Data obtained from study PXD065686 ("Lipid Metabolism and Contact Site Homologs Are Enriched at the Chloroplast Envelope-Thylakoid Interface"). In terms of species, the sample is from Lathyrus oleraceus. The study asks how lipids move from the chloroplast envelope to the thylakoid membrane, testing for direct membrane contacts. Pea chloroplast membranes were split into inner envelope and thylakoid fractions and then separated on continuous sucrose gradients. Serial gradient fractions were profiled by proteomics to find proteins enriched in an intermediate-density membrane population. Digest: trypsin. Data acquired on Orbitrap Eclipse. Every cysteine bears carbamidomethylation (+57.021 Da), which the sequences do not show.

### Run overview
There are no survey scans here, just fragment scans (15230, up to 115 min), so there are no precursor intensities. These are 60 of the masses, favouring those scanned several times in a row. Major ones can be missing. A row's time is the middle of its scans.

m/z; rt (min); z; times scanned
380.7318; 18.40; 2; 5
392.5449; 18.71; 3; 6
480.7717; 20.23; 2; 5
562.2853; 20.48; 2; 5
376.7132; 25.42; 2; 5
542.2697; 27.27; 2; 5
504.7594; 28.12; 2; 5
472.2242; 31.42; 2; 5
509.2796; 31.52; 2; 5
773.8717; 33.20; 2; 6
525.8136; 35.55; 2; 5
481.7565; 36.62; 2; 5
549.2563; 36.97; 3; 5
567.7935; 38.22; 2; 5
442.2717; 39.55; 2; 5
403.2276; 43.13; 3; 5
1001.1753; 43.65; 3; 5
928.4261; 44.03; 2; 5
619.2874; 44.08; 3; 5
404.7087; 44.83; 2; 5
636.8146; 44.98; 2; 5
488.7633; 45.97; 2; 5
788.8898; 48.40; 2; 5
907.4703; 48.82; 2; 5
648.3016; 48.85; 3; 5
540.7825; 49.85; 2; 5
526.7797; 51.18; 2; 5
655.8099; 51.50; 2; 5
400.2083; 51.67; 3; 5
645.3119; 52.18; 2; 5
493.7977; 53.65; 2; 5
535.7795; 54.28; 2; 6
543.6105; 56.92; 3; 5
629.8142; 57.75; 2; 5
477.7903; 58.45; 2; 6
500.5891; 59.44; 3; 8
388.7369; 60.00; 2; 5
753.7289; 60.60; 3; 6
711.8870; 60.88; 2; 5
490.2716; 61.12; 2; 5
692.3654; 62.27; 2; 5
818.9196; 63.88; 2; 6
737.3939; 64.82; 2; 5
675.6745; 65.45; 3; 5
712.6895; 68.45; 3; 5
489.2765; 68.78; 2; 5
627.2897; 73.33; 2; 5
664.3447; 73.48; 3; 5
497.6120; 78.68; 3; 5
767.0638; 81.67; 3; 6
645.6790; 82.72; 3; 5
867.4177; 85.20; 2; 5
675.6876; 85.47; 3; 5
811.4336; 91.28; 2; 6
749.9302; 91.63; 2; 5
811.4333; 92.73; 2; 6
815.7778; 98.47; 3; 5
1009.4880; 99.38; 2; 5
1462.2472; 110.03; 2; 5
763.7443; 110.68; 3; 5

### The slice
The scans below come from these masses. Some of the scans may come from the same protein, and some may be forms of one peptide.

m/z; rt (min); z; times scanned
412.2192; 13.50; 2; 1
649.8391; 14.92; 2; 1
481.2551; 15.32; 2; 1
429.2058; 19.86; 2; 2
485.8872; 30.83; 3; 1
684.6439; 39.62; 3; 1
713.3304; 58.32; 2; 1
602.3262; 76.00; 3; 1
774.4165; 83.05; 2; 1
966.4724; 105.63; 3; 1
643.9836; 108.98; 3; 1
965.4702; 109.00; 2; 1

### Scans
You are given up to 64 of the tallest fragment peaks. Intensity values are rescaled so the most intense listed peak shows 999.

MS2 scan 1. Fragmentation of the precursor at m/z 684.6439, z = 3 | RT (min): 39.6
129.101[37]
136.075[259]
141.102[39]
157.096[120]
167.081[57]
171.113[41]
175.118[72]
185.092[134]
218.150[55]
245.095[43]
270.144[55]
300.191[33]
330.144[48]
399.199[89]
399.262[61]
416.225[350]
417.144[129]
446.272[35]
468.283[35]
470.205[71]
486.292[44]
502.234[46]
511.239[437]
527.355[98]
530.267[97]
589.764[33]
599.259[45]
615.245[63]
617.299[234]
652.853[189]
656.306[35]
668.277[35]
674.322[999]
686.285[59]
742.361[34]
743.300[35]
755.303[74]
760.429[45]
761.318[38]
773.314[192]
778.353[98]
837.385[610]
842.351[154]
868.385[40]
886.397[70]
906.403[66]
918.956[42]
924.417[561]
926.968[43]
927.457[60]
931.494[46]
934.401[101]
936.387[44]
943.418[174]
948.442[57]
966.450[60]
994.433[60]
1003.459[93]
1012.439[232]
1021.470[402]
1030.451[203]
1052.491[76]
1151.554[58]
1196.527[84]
Plausible peptides:
1) APTPM[Oxidation]GDSLGSPSYGSNPGSR isolated at M+1	probable
Peak identities:
| m/z | ion |
|---|---|
| 136.075 | imm(Y) |
| 141.102 | a2 |
| 157.096 | int. SP-CO |
| 167.081 | int. SP-H2O |
| 171.113 | int. LG |
| 175.118 | y1 |
| 185.092 | int. SP |
| 245.095 | int. PM[Oxidation] |
| 270.144 | b3 |
| 399.199 | y4-NH3 |
| 416.225 | y4 |
| 417.144 | int. PM[Oxidation]GD |
| 502.234 | y10-H2O++ |
| 511.239 | y10++ |
| 530.267 | y5 |
| 615.245 | int. PTPM[Oxidation]GD |
| 617.299 | y6 |
| 656.306 | y7-H2O |
| 668.277 | b7-H2O |
| 674.322 | y7 |
| 686.285 | b7 |
| 755.303 | b8-H2O |
| 773.314 | b8 |
| 837.385 | y8 |
| 868.385 | b9-H2O |
| 886.397 | b9 |
| 906.403 | y9-H2O |
| 924.417 | y9 |
| 943.418 | b10 |
| 966.450 | b11-CH4SO |
| 1003.459 | y10-H2O |
| 1012.439 | b11-H2O |
| 1021.470 | y10 |
| 1030.451 | b11 |
| 1196.527 | b13-H2O |
Likely also present: RPYYM[Oxidation]DPLVAK [z=2] - y2 218.150, y5 527.355, b6 842.351, b8 1052.491, b9 1151.554

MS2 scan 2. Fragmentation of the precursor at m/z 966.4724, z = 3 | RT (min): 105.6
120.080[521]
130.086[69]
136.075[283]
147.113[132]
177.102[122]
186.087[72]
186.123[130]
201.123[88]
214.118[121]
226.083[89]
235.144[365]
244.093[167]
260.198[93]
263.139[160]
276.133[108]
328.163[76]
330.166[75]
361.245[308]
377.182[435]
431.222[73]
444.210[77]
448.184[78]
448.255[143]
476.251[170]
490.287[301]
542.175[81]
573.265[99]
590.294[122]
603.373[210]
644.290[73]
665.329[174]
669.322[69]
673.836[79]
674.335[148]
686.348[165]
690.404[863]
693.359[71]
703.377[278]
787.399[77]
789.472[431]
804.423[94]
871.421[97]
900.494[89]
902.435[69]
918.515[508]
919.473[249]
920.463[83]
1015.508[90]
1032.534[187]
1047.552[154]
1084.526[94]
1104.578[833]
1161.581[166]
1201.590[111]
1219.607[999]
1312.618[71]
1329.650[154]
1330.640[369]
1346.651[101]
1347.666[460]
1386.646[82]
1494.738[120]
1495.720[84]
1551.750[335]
Plausible peptides:
1) YVNVNLTDIENAGFQDGEEVSLETLK	confident
Peak identities:
| m/z | ion |
|---|---|
| 120.080 | imm(F) |
| 130.086 | y1-NH3 |
| 136.075 | imm(Y) |
| 147.113 | y1 |
| 186.087 | int. NA |
| 186.123 | int. VN-CO |
| 201.123 | int. SL |
| 214.118 | int. VN |
| 226.083 | int. EN-H2O |
| 235.144 | a2 |
| 244.093 | int. EN |
| 260.198 | y2 |
| 263.139 | b2 |
| 276.133 | int. FQ |
| 328.163 | int. NVN |
| 330.166 | int. LTD |
| 361.245 | y3 |
| 377.182 | b3 |
| 444.210 | int. NLTD |
| 448.184 | int. GFQD |
| 448.255 | a4 |
| 476.251 | b4 |
| 490.287 | y4 |
| 573.265 | b5-NH3 |
| 590.294 | b5 |
| 603.373 | y5 |
| 665.329 | y12-H2O++ |
| 674.335 | y12++ |
| 686.348 | b6-NH3 |
| 690.404 | y6 |
| 703.377 | b6 |
| 787.399 | b7-NH3 |
| 789.472 | y7 |
| 804.423 | b7 |
| 918.515 | y8 |
| 1015.508 | b9-NH3 |
| 1032.534 | b9 |
| 1047.552 | y9 |
| 1104.578 | y10 |
| 1161.581 | b10 |
| 1201.590 | y11-H2O |
| 1219.607 | y11 |
| 1330.640 | y12-NH3 |
| 1346.651 | b12 |
| 1347.666 | y12 |
| 1386.646 | b13-NH3 |
| 1494.738 | y13 |
| 1551.750 | y14 |

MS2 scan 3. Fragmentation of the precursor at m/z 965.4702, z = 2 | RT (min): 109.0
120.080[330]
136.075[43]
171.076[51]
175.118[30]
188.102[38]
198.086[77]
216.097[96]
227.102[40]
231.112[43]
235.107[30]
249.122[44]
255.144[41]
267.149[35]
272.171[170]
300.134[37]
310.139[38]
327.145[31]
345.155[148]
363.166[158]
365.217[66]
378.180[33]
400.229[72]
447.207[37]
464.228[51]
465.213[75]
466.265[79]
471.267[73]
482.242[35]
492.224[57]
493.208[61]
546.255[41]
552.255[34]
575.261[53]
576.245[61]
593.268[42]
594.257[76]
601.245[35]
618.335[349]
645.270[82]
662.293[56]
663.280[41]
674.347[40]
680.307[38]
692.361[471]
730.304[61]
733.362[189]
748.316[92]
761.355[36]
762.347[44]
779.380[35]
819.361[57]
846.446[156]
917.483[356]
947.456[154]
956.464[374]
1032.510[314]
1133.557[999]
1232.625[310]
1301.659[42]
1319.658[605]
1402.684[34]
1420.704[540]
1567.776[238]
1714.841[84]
Plausible peptides:
1) QSFFTSVTDALDFAQPR	confident
Peak identities:
| m/z | ion |
|---|---|
| 120.080 | imm(F) |
| 175.118 | y1 |
| 188.102 | a2 |
| 198.086 | b2-H2O |
| 216.097 | b2 |
| 231.112 | int. FT-H2O |
| 235.107 | int. SF |
| 249.122 | int. FT |
| 255.144 | y2-NH3 |
| 272.171 | y2 |
| 345.155 | b3-H2O |
| 363.166 | b3 |
| 400.229 | y3 |
| 471.267 | y4 |
| 492.224 | b4-H2O |
| 493.208 | b4-NH3 |
| 593.268 | b5-H2O |
| 594.257 | b5-NH3 |
| 618.335 | y5 |
| 680.307 | b6-H2O |
| 733.362 | y6 |
| 846.446 | y7 |
| 917.483 | y8 |
| 956.464 | prec-H2O++ |
| 1032.510 | y9 |
| 1133.557 | y10 |
| 1232.625 | y11 |
| 1319.658 | y12 |
| 1402.684 | y13-H2O |
| 1420.704 | y13 |
| 1567.776 | y14 |
| 1714.841 | y15 |

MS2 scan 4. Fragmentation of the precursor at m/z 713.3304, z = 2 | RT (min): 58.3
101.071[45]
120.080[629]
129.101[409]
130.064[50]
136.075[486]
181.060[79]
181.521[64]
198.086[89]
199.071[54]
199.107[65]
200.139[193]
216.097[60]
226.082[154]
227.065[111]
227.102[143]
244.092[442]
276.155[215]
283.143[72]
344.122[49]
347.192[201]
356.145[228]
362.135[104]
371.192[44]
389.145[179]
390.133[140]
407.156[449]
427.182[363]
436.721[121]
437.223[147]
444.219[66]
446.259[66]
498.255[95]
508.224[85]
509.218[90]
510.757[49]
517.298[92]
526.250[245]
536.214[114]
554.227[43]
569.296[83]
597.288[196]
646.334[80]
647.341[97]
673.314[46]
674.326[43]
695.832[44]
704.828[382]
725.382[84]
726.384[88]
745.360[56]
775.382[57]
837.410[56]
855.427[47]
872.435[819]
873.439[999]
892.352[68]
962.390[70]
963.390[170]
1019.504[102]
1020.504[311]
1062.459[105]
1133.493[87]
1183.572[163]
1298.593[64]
Plausible peptides:
1) QDYFPEEAVAKE	confident
Peak identities:
| m/z | ion |
|---|---|
| 101.071 | a1 |
| 120.080 | imm(F) |
| 136.075 | imm(Y) |
| 199.107 | int. PE-CO |
| 200.139 | int. AK |
| 216.097 | a2 |
| 226.082 | b2-H2O |
| 227.065 | b2-NH3 |
| 227.102 | int. PE |
| 244.092 | b2 |
| 276.155 | y2 |
| 347.192 | y3 |
| 356.145 | int. PEE |
| 371.192 | int. EAVA |
| 389.145 | b3-H2O |
| 390.133 | b3-NH3 |
| 407.156 | b3 |
| 427.182 | int. PEEA |
| 436.721 | y8++ |
| 446.259 | y4 |
| 517.298 | y5 |
| 526.250 | int. PEEAV |
| 536.214 | b4-H2O |
| 554.227 | b4 |
| 597.288 | int. PEEAVA |
| 646.334 | y6 |
| 775.382 | y7 |
| 872.435 | y8 |
| 962.390 | b8-H2O |
| 1019.504 | y9 |

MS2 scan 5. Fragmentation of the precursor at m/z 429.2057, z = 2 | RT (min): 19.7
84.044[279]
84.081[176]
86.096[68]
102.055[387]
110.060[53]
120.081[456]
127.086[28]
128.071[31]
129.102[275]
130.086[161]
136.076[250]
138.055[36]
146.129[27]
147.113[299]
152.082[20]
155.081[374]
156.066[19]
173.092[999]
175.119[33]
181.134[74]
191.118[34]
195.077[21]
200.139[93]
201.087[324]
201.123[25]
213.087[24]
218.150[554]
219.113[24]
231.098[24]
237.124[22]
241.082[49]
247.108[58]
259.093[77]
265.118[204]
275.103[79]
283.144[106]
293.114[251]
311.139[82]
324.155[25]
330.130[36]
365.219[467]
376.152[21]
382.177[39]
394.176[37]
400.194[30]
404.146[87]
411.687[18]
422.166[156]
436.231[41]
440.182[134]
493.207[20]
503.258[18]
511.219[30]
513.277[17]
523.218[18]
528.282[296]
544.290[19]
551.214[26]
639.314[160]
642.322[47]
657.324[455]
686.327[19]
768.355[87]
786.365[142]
Plausible peptides:
1) AEEYFAK	confident
Peak identities:
| m/z | ion |
|---|---|
| 84.044 | imm(E-H2O) |
| 84.081 | imm(K-NH3) |
| 102.055 | imm(E) |
| 120.081 | imm(F) |
| 129.102 | y1-H2O |
| 130.086 | y1-NH3 |
| 136.076 | imm(Y) |
| 147.113 | y1 |
| 173.092 | a2 |
| 191.118 | int. FA-CO |
| 200.139 | y2-H2O |
| 201.087 | b2 |
| 201.123 | y2-NH3 |
| 218.150 | y2 |
| 219.113 | int. FA |
| 231.098 | int. EE-CO |
| 241.082 | int. EE-H2O |
| 259.093 | int. EE |
| 265.118 | int. EY-CO |
| 275.103 | int. EY-H2O |
| 283.144 | int. YF-CO |
| 293.114 | int. EY |
| 311.139 | int. YF |
| 330.130 | b3 |
| 365.219 | y3 |
| 382.177 | int. YFA |
| 440.182 | int. EYF |
| 511.219 | int. EYFA |
| 528.282 | y4 |
| 639.314 | y5-H2O |
| 657.324 | y5 |
| 768.355 | y6-H2O |
| 786.365 | y6 |

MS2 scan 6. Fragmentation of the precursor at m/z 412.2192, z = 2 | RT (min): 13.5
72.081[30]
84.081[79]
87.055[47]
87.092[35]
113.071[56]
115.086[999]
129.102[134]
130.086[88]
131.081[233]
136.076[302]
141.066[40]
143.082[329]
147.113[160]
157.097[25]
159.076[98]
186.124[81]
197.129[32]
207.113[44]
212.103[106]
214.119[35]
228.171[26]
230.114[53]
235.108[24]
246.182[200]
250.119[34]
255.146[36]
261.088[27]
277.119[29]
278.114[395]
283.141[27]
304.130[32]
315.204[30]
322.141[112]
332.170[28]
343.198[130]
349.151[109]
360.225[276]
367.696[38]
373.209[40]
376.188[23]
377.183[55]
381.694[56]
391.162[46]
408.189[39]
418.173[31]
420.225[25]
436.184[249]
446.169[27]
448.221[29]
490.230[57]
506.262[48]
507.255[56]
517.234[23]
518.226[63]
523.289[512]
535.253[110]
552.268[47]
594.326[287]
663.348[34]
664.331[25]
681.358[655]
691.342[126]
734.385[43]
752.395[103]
Plausible peptides:
1) AASAYNVK	confident
Peak identities:
| m/z | ion |
|---|---|
| 72.081 | imm(V) |
| 84.081 | imm(K-NH3) |
| 87.055 | imm(N) |
| 115.086 | a2 |
| 129.102 | y1-H2O |
| 130.086 | y1-NH3 |
| 131.081 | int. AS-CO |
| 136.076 | imm(Y) |
| 141.066 | int. AS-H2O |
| 143.082 | b2 |
| 147.113 | y1 |
| 159.076 | int. AS |
| 186.124 | int. NV-CO |
| 207.113 | int. AY-CO |
| 212.103 | b3-H2O |
| 214.119 | int. NV |
| 228.171 | y2-H2O |
| 230.114 | b3 |
| 235.108 | int. AY |
| 246.182 | y2 |
| 250.119 | int. YN-CO |
| 278.114 | int. YN |
| 283.141 | b4-H2O |
| 304.130 | int. SAY-H2O |
| 322.141 | int. SAY |
| 343.198 | y3-NH3 |
| 349.151 | int. AYN |
| 360.225 | y3 |
| 367.696 | y7-H2O++ |
| 377.183 | int. YNV |
| 436.184 | int. SAYN |
| 448.221 | int. AYNV |
| 506.262 | y4-NH3 |
| 523.289 | y4 |
| 594.326 | y5 |
| 663.348 | y6-H2O |
| 664.331 | y6-NH3 |
| 681.358 | y6 |
| 734.385 | y7-H2O |
| 752.395 | y7 |

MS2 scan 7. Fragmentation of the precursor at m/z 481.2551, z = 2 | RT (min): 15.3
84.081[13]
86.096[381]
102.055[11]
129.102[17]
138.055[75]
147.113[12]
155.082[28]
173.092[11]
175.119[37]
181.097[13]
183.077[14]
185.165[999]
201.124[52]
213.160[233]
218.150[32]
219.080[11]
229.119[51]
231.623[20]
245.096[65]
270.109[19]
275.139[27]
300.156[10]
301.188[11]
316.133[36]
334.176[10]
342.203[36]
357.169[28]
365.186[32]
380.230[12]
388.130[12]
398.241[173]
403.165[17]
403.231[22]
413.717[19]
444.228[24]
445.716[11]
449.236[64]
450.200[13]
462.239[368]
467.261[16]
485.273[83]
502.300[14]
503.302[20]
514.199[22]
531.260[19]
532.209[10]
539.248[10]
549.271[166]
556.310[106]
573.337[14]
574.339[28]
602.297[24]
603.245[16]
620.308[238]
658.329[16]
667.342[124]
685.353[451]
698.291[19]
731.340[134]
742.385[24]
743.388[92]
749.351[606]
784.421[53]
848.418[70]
Plausible peptides:
1) LVEASPM[Oxidation]AK	confident
Peak identities:
| m/z | ion |
|---|---|
| 84.081 | imm(K-NH3) |
| 86.096 | imm(L/I) |
| 102.055 | imm(E) |
| 129.102 | y1-H2O |
| 147.113 | y1 |
| 185.165 | a2 |
| 201.124 | y2-NH3 |
| 213.160 | b2 |
| 218.150 | y2 |
| 219.080 | int. M[Oxidation]A |
| 229.119 | int. VE |
| 231.623 | y4++ |
| 245.096 | int. PM[Oxidation] |
| 275.139 | y5++ |
| 300.156 | int. VEA |
| 301.188 | y3-CH4SO |
| 316.133 | int. PM[Oxidation]A |
| 342.203 | b3 |
| 365.186 | y3 |
| 398.241 | y4-CH4SO |
| 403.165 | int. ASPM[Oxidation] |
| 444.228 | y4-H2O |
| 462.239 | y4 |
| 485.273 | y5-CH4SO |
| 531.260 | y5-H2O |
| 549.271 | y5 |
| 556.310 | y6-CH4SO |
| 602.297 | y6-H2O |
| 620.308 | y6 |
| 685.353 | y7-CH4SO |
| 731.340 | y7-H2O |
| 749.351 | y7 |
| 784.421 | y8-CH4SO |
| 848.418 | y8 |

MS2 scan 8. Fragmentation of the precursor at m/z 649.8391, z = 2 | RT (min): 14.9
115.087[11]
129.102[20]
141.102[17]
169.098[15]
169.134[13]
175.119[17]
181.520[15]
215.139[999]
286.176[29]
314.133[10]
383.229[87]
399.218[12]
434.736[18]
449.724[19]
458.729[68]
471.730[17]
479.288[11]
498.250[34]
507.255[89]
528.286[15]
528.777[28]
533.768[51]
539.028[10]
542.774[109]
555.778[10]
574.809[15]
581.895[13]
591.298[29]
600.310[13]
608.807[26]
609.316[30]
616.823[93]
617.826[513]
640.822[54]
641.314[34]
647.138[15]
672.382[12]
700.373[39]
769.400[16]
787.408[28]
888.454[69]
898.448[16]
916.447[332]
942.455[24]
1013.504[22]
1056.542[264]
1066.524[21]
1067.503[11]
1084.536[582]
Plausible peptides:
1) KRGGETASEPAPV	confident
Peak identities:
| m/z | ion |
|---|---|
| 141.102 | int. PA-CO |
| 169.098 | int. PA |
| 215.139 | y2 |
| 286.176 | y3 |
| 314.133 | int. SEP |
| 383.229 | y4 |
| 449.724 | b9-H2O++ |
| 458.729 | b9++ |
| 498.250 | b10-H2O++ |
| 507.255 | b10++ |
| 528.286 | b5 |
| 533.768 | b11-H2O++ |
| 542.774 | b11++ |
| 591.298 | b12++ |
| 672.382 | a7 |
| 700.373 | b7 |
| 769.400 | b8-H2O |
| 787.408 | b8 |
| 888.454 | a9 |
| 916.447 | b9 |
| 1013.504 | b10 |
| 1056.542 | a11 |
| 1066.524 | b11-H2O |
| 1067.503 | b11-NH3 |
| 1084.536 | b11 |

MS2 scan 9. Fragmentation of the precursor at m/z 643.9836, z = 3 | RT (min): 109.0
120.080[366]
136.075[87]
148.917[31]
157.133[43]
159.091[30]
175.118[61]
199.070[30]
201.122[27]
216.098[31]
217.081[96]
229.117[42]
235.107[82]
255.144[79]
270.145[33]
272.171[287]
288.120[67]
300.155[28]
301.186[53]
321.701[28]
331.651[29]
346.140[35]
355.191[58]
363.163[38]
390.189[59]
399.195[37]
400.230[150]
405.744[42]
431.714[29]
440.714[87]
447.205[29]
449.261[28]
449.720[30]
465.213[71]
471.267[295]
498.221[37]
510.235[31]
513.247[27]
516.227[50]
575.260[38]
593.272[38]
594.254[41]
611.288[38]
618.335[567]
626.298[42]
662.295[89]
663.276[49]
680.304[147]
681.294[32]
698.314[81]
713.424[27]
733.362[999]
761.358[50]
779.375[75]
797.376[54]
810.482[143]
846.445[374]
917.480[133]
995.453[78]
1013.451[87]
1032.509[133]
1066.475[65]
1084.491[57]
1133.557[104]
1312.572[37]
Same neutral mass as scan 3, at another charge and at about the same time. Shared peaks include that scan's y3, y4, y5, y6, y7, y8, y9 and y10.
Plausible peptides:
1) QSFFTSVTDALDFAQPR	confident
Peak identities:
| m/z | ion |
|---|---|
| 120.080 | imm(F) |
| 175.118 | y1 |
| 199.070 | b2-NH3 |
| 201.122 | int. VT |
| 216.098 | b2 |
| 217.081 | int. TD |
| 229.117 | int. LD |
| 235.107 | int. SF |
| 255.144 | y2-NH3 |
| 272.171 | y2 |
| 288.120 | int. TDA |
| 300.155 | int. DAL |
| 346.140 | b3-NH3 |
| 363.163 | b3 |
| 400.230 | y3 |
| 471.267 | y4 |
| 510.235 | b4 |
| 593.272 | b5-H2O |
| 594.254 | b5-NH3 |
| 618.335 | y5 |
| 680.304 | b6-H2O |
| 698.314 | b6 |
| 733.362 | y6 |
| 779.375 | b7-H2O |
| 797.376 | b7 |
| 846.445 | y7 |
| 917.480 | y8 |
| 995.453 | b9-H2O |
| 1013.451 | b9 |
| 1032.509 | y9 |
| 1066.475 | b10-H2O |
| 1084.491 | b10 |
| 1133.557 | y10 |

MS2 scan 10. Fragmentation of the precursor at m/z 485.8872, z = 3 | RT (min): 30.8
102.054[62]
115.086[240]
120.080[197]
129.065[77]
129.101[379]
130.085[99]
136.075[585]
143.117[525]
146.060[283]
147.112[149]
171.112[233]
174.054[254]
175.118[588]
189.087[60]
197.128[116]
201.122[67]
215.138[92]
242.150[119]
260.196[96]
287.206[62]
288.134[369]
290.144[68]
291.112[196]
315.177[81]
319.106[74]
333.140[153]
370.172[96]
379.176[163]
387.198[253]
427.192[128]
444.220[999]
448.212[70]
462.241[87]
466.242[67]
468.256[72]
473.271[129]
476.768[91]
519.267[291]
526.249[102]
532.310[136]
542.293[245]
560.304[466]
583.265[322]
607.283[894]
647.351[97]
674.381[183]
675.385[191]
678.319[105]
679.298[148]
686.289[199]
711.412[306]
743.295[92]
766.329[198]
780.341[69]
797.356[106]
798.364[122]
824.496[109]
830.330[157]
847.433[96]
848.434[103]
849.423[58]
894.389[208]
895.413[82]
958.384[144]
Plausible peptides:
1) GIAAGQGASCGFGM[Oxidation]R	confident
Peak identities:
| m/z | ion |
|---|---|
| 120.080 | imm(F) |
| 143.117 | a2 |
| 171.112 | b2 |
| 175.118 | y1 |
| 242.150 | b3 |
| 315.177 | y3-CH4SO |
| 319.106 | int. ASC |
| 379.176 | y3 |
| 519.267 | y5-CH4SO |
| 526.249 | y4 |
| 583.265 | y5 |
| 679.298 | y6-CH4SO |
| 743.295 | y6 |
| 766.329 | y7-CH4SO |
| 830.330 | y7 |
| 894.389 | y9-CH4SO |
| 958.384 | y9 |

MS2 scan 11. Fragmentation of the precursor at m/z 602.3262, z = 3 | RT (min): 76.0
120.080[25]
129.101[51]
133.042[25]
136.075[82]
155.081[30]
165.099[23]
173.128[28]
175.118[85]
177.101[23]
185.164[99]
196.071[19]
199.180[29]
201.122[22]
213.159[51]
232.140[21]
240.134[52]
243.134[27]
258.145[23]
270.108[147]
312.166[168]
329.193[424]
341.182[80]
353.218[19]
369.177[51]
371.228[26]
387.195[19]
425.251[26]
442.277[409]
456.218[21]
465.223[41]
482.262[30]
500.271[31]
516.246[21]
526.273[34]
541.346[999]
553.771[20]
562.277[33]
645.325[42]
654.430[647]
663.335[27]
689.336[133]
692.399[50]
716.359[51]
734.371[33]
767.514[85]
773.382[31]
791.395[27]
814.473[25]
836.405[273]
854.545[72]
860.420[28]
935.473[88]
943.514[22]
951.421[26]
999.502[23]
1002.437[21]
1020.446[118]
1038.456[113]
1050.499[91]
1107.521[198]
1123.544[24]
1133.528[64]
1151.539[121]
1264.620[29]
Plausible peptides:
1) EKLEYAGCSLIVLPGR	confident
Peak identities:
| m/z | ion |
|---|---|
| 133.042 | imm(C(cam)) |
| 136.075 | imm(Y) |
| 155.081 | int. PG |
| 165.099 | y3++ |
| 173.128 | int. SL-CO |
| 175.118 | y1 |
| 185.164 | int. IV-CO |
| 201.122 | int. SL |
| 213.159 | int. IV |
| 232.140 | y2 |
| 240.134 | b2-H2O |
| 243.134 | int. LE |
| 258.145 | b2 |
| 312.166 | y3-NH3 |
| 329.193 | y3 |
| 353.218 | b3-H2O |
| 371.228 | b3 |
| 387.195 | b7-H2O++ |
| 425.251 | y4-NH3 |
| 442.277 | y4 |
| 482.262 | b4-H2O |
| 500.271 | b4 |
| 541.346 | y5 |
| 645.325 | b5-H2O |
| 654.430 | y6 |
| 663.335 | b5 |
| 716.359 | b6-H2O |
| 734.371 | b6 |
| 767.514 | y7 |
| 773.382 | b7-H2O |
| 791.395 | b7 |
| 854.545 | y8 |
| 951.421 | b8 |
| 1020.446 | b9-H2O |
| 1038.456 | b9 |
| 1123.544 | a10 |
| 1133.528 | b10-H2O |
| 1151.539 | b10 |
| 1264.620 | b11 |

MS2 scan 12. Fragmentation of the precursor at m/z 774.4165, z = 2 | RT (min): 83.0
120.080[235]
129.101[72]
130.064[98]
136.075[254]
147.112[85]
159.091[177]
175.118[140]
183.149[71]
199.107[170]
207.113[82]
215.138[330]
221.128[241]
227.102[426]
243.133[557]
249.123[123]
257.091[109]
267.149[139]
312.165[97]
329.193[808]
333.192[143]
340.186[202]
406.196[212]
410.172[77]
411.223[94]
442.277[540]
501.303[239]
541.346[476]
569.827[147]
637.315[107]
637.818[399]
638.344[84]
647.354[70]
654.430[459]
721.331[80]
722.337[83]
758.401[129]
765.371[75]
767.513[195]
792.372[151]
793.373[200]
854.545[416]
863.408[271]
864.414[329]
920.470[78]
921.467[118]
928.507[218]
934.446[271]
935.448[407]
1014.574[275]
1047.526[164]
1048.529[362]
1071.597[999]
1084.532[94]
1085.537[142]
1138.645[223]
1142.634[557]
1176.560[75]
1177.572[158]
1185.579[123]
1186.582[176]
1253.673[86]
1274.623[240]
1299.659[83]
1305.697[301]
Relative to scan 11, the neutral mass is about 257.14 Da lighter. The peaks in common include scan 11's y1, y3, y4, y5, y6, y7 and y8. Moved by the same mass: scan 11's b4 to 243.133 (b2 here), b5 to 406.196 (b3 here).
Plausible peptides:
1) LEYAGCSLIVLPGR	confident
Peak identities:
| m/z | ion |
|---|---|
| 136.075 | imm(Y) |
| 175.118 | y1 |
| 215.138 | a2 |
| 243.133 | b2 |
| 312.165 | y3-NH3 |
| 329.193 | y3 |
| 406.196 | b3 |
| 442.277 | y4 |
| 541.346 | y5 |
| 654.430 | y6 |
| 767.513 | y7 |
| 854.545 | y8 |
| 1014.574 | y9 |
| 1071.597 | y10 |
| 1142.634 | y11 |
| 1305.697 | y12 |
Likely also present: WSPELAAACEVWK [z=2] - y1 147.112, y2 333.192, y5 721.331, y6 792.372, y7 863.408, y8 934.446, y9 1047.526

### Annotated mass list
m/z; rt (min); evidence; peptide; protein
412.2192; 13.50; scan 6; AASAYNVK; RPL15
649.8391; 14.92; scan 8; KRGGETASEPAPV; RPL15
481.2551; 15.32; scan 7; LVEASPM[Oxidation]AK; Protein RETICULATA, chloroplastic (A0A9D4Y2F9)
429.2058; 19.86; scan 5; AEEYFAK; RPL15
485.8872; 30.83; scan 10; GIAAGQGASCGFGM[Oxidation]R; RPL15
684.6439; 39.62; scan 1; APTPM[Oxidation]GDSLGSPSYGSNPGSR isolated at M+1; Protein PLASTID TRANSCRIPTIONALLY ACTIVE 12 (A0A9D5H068)
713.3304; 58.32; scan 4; QDYFPEEAVAKE; Mitochondrial pyruvate carrier (A0A9D5BP28)
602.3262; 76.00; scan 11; EKLEYAGCSLIVLPGR; RPL15
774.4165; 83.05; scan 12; LEYAGCSLIVLPGR; RPL15
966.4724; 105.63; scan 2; YVNVNLTDIENAGFQDGEEVSLETLK; RPL15
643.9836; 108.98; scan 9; QSFFTSVTDALDFAQPR; GATA-type transcription activator N-terminal domain-containing protein (A0A9D4WP18)
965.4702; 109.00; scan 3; QSFFTSVTDALDFAQPR; GATA-type transcription activator N-terminal domain-containing protein (A0A9D4WP18)

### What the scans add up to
- Scans 2, 5, 6, 8, 10, 11 and 12: 7 peptides of Large ribosomal subunit protein uL15c (RPL15, P31165). These scans cover residues 51-58, 87-101, 143-168, 209-224 and 239-258 of its 258 residues.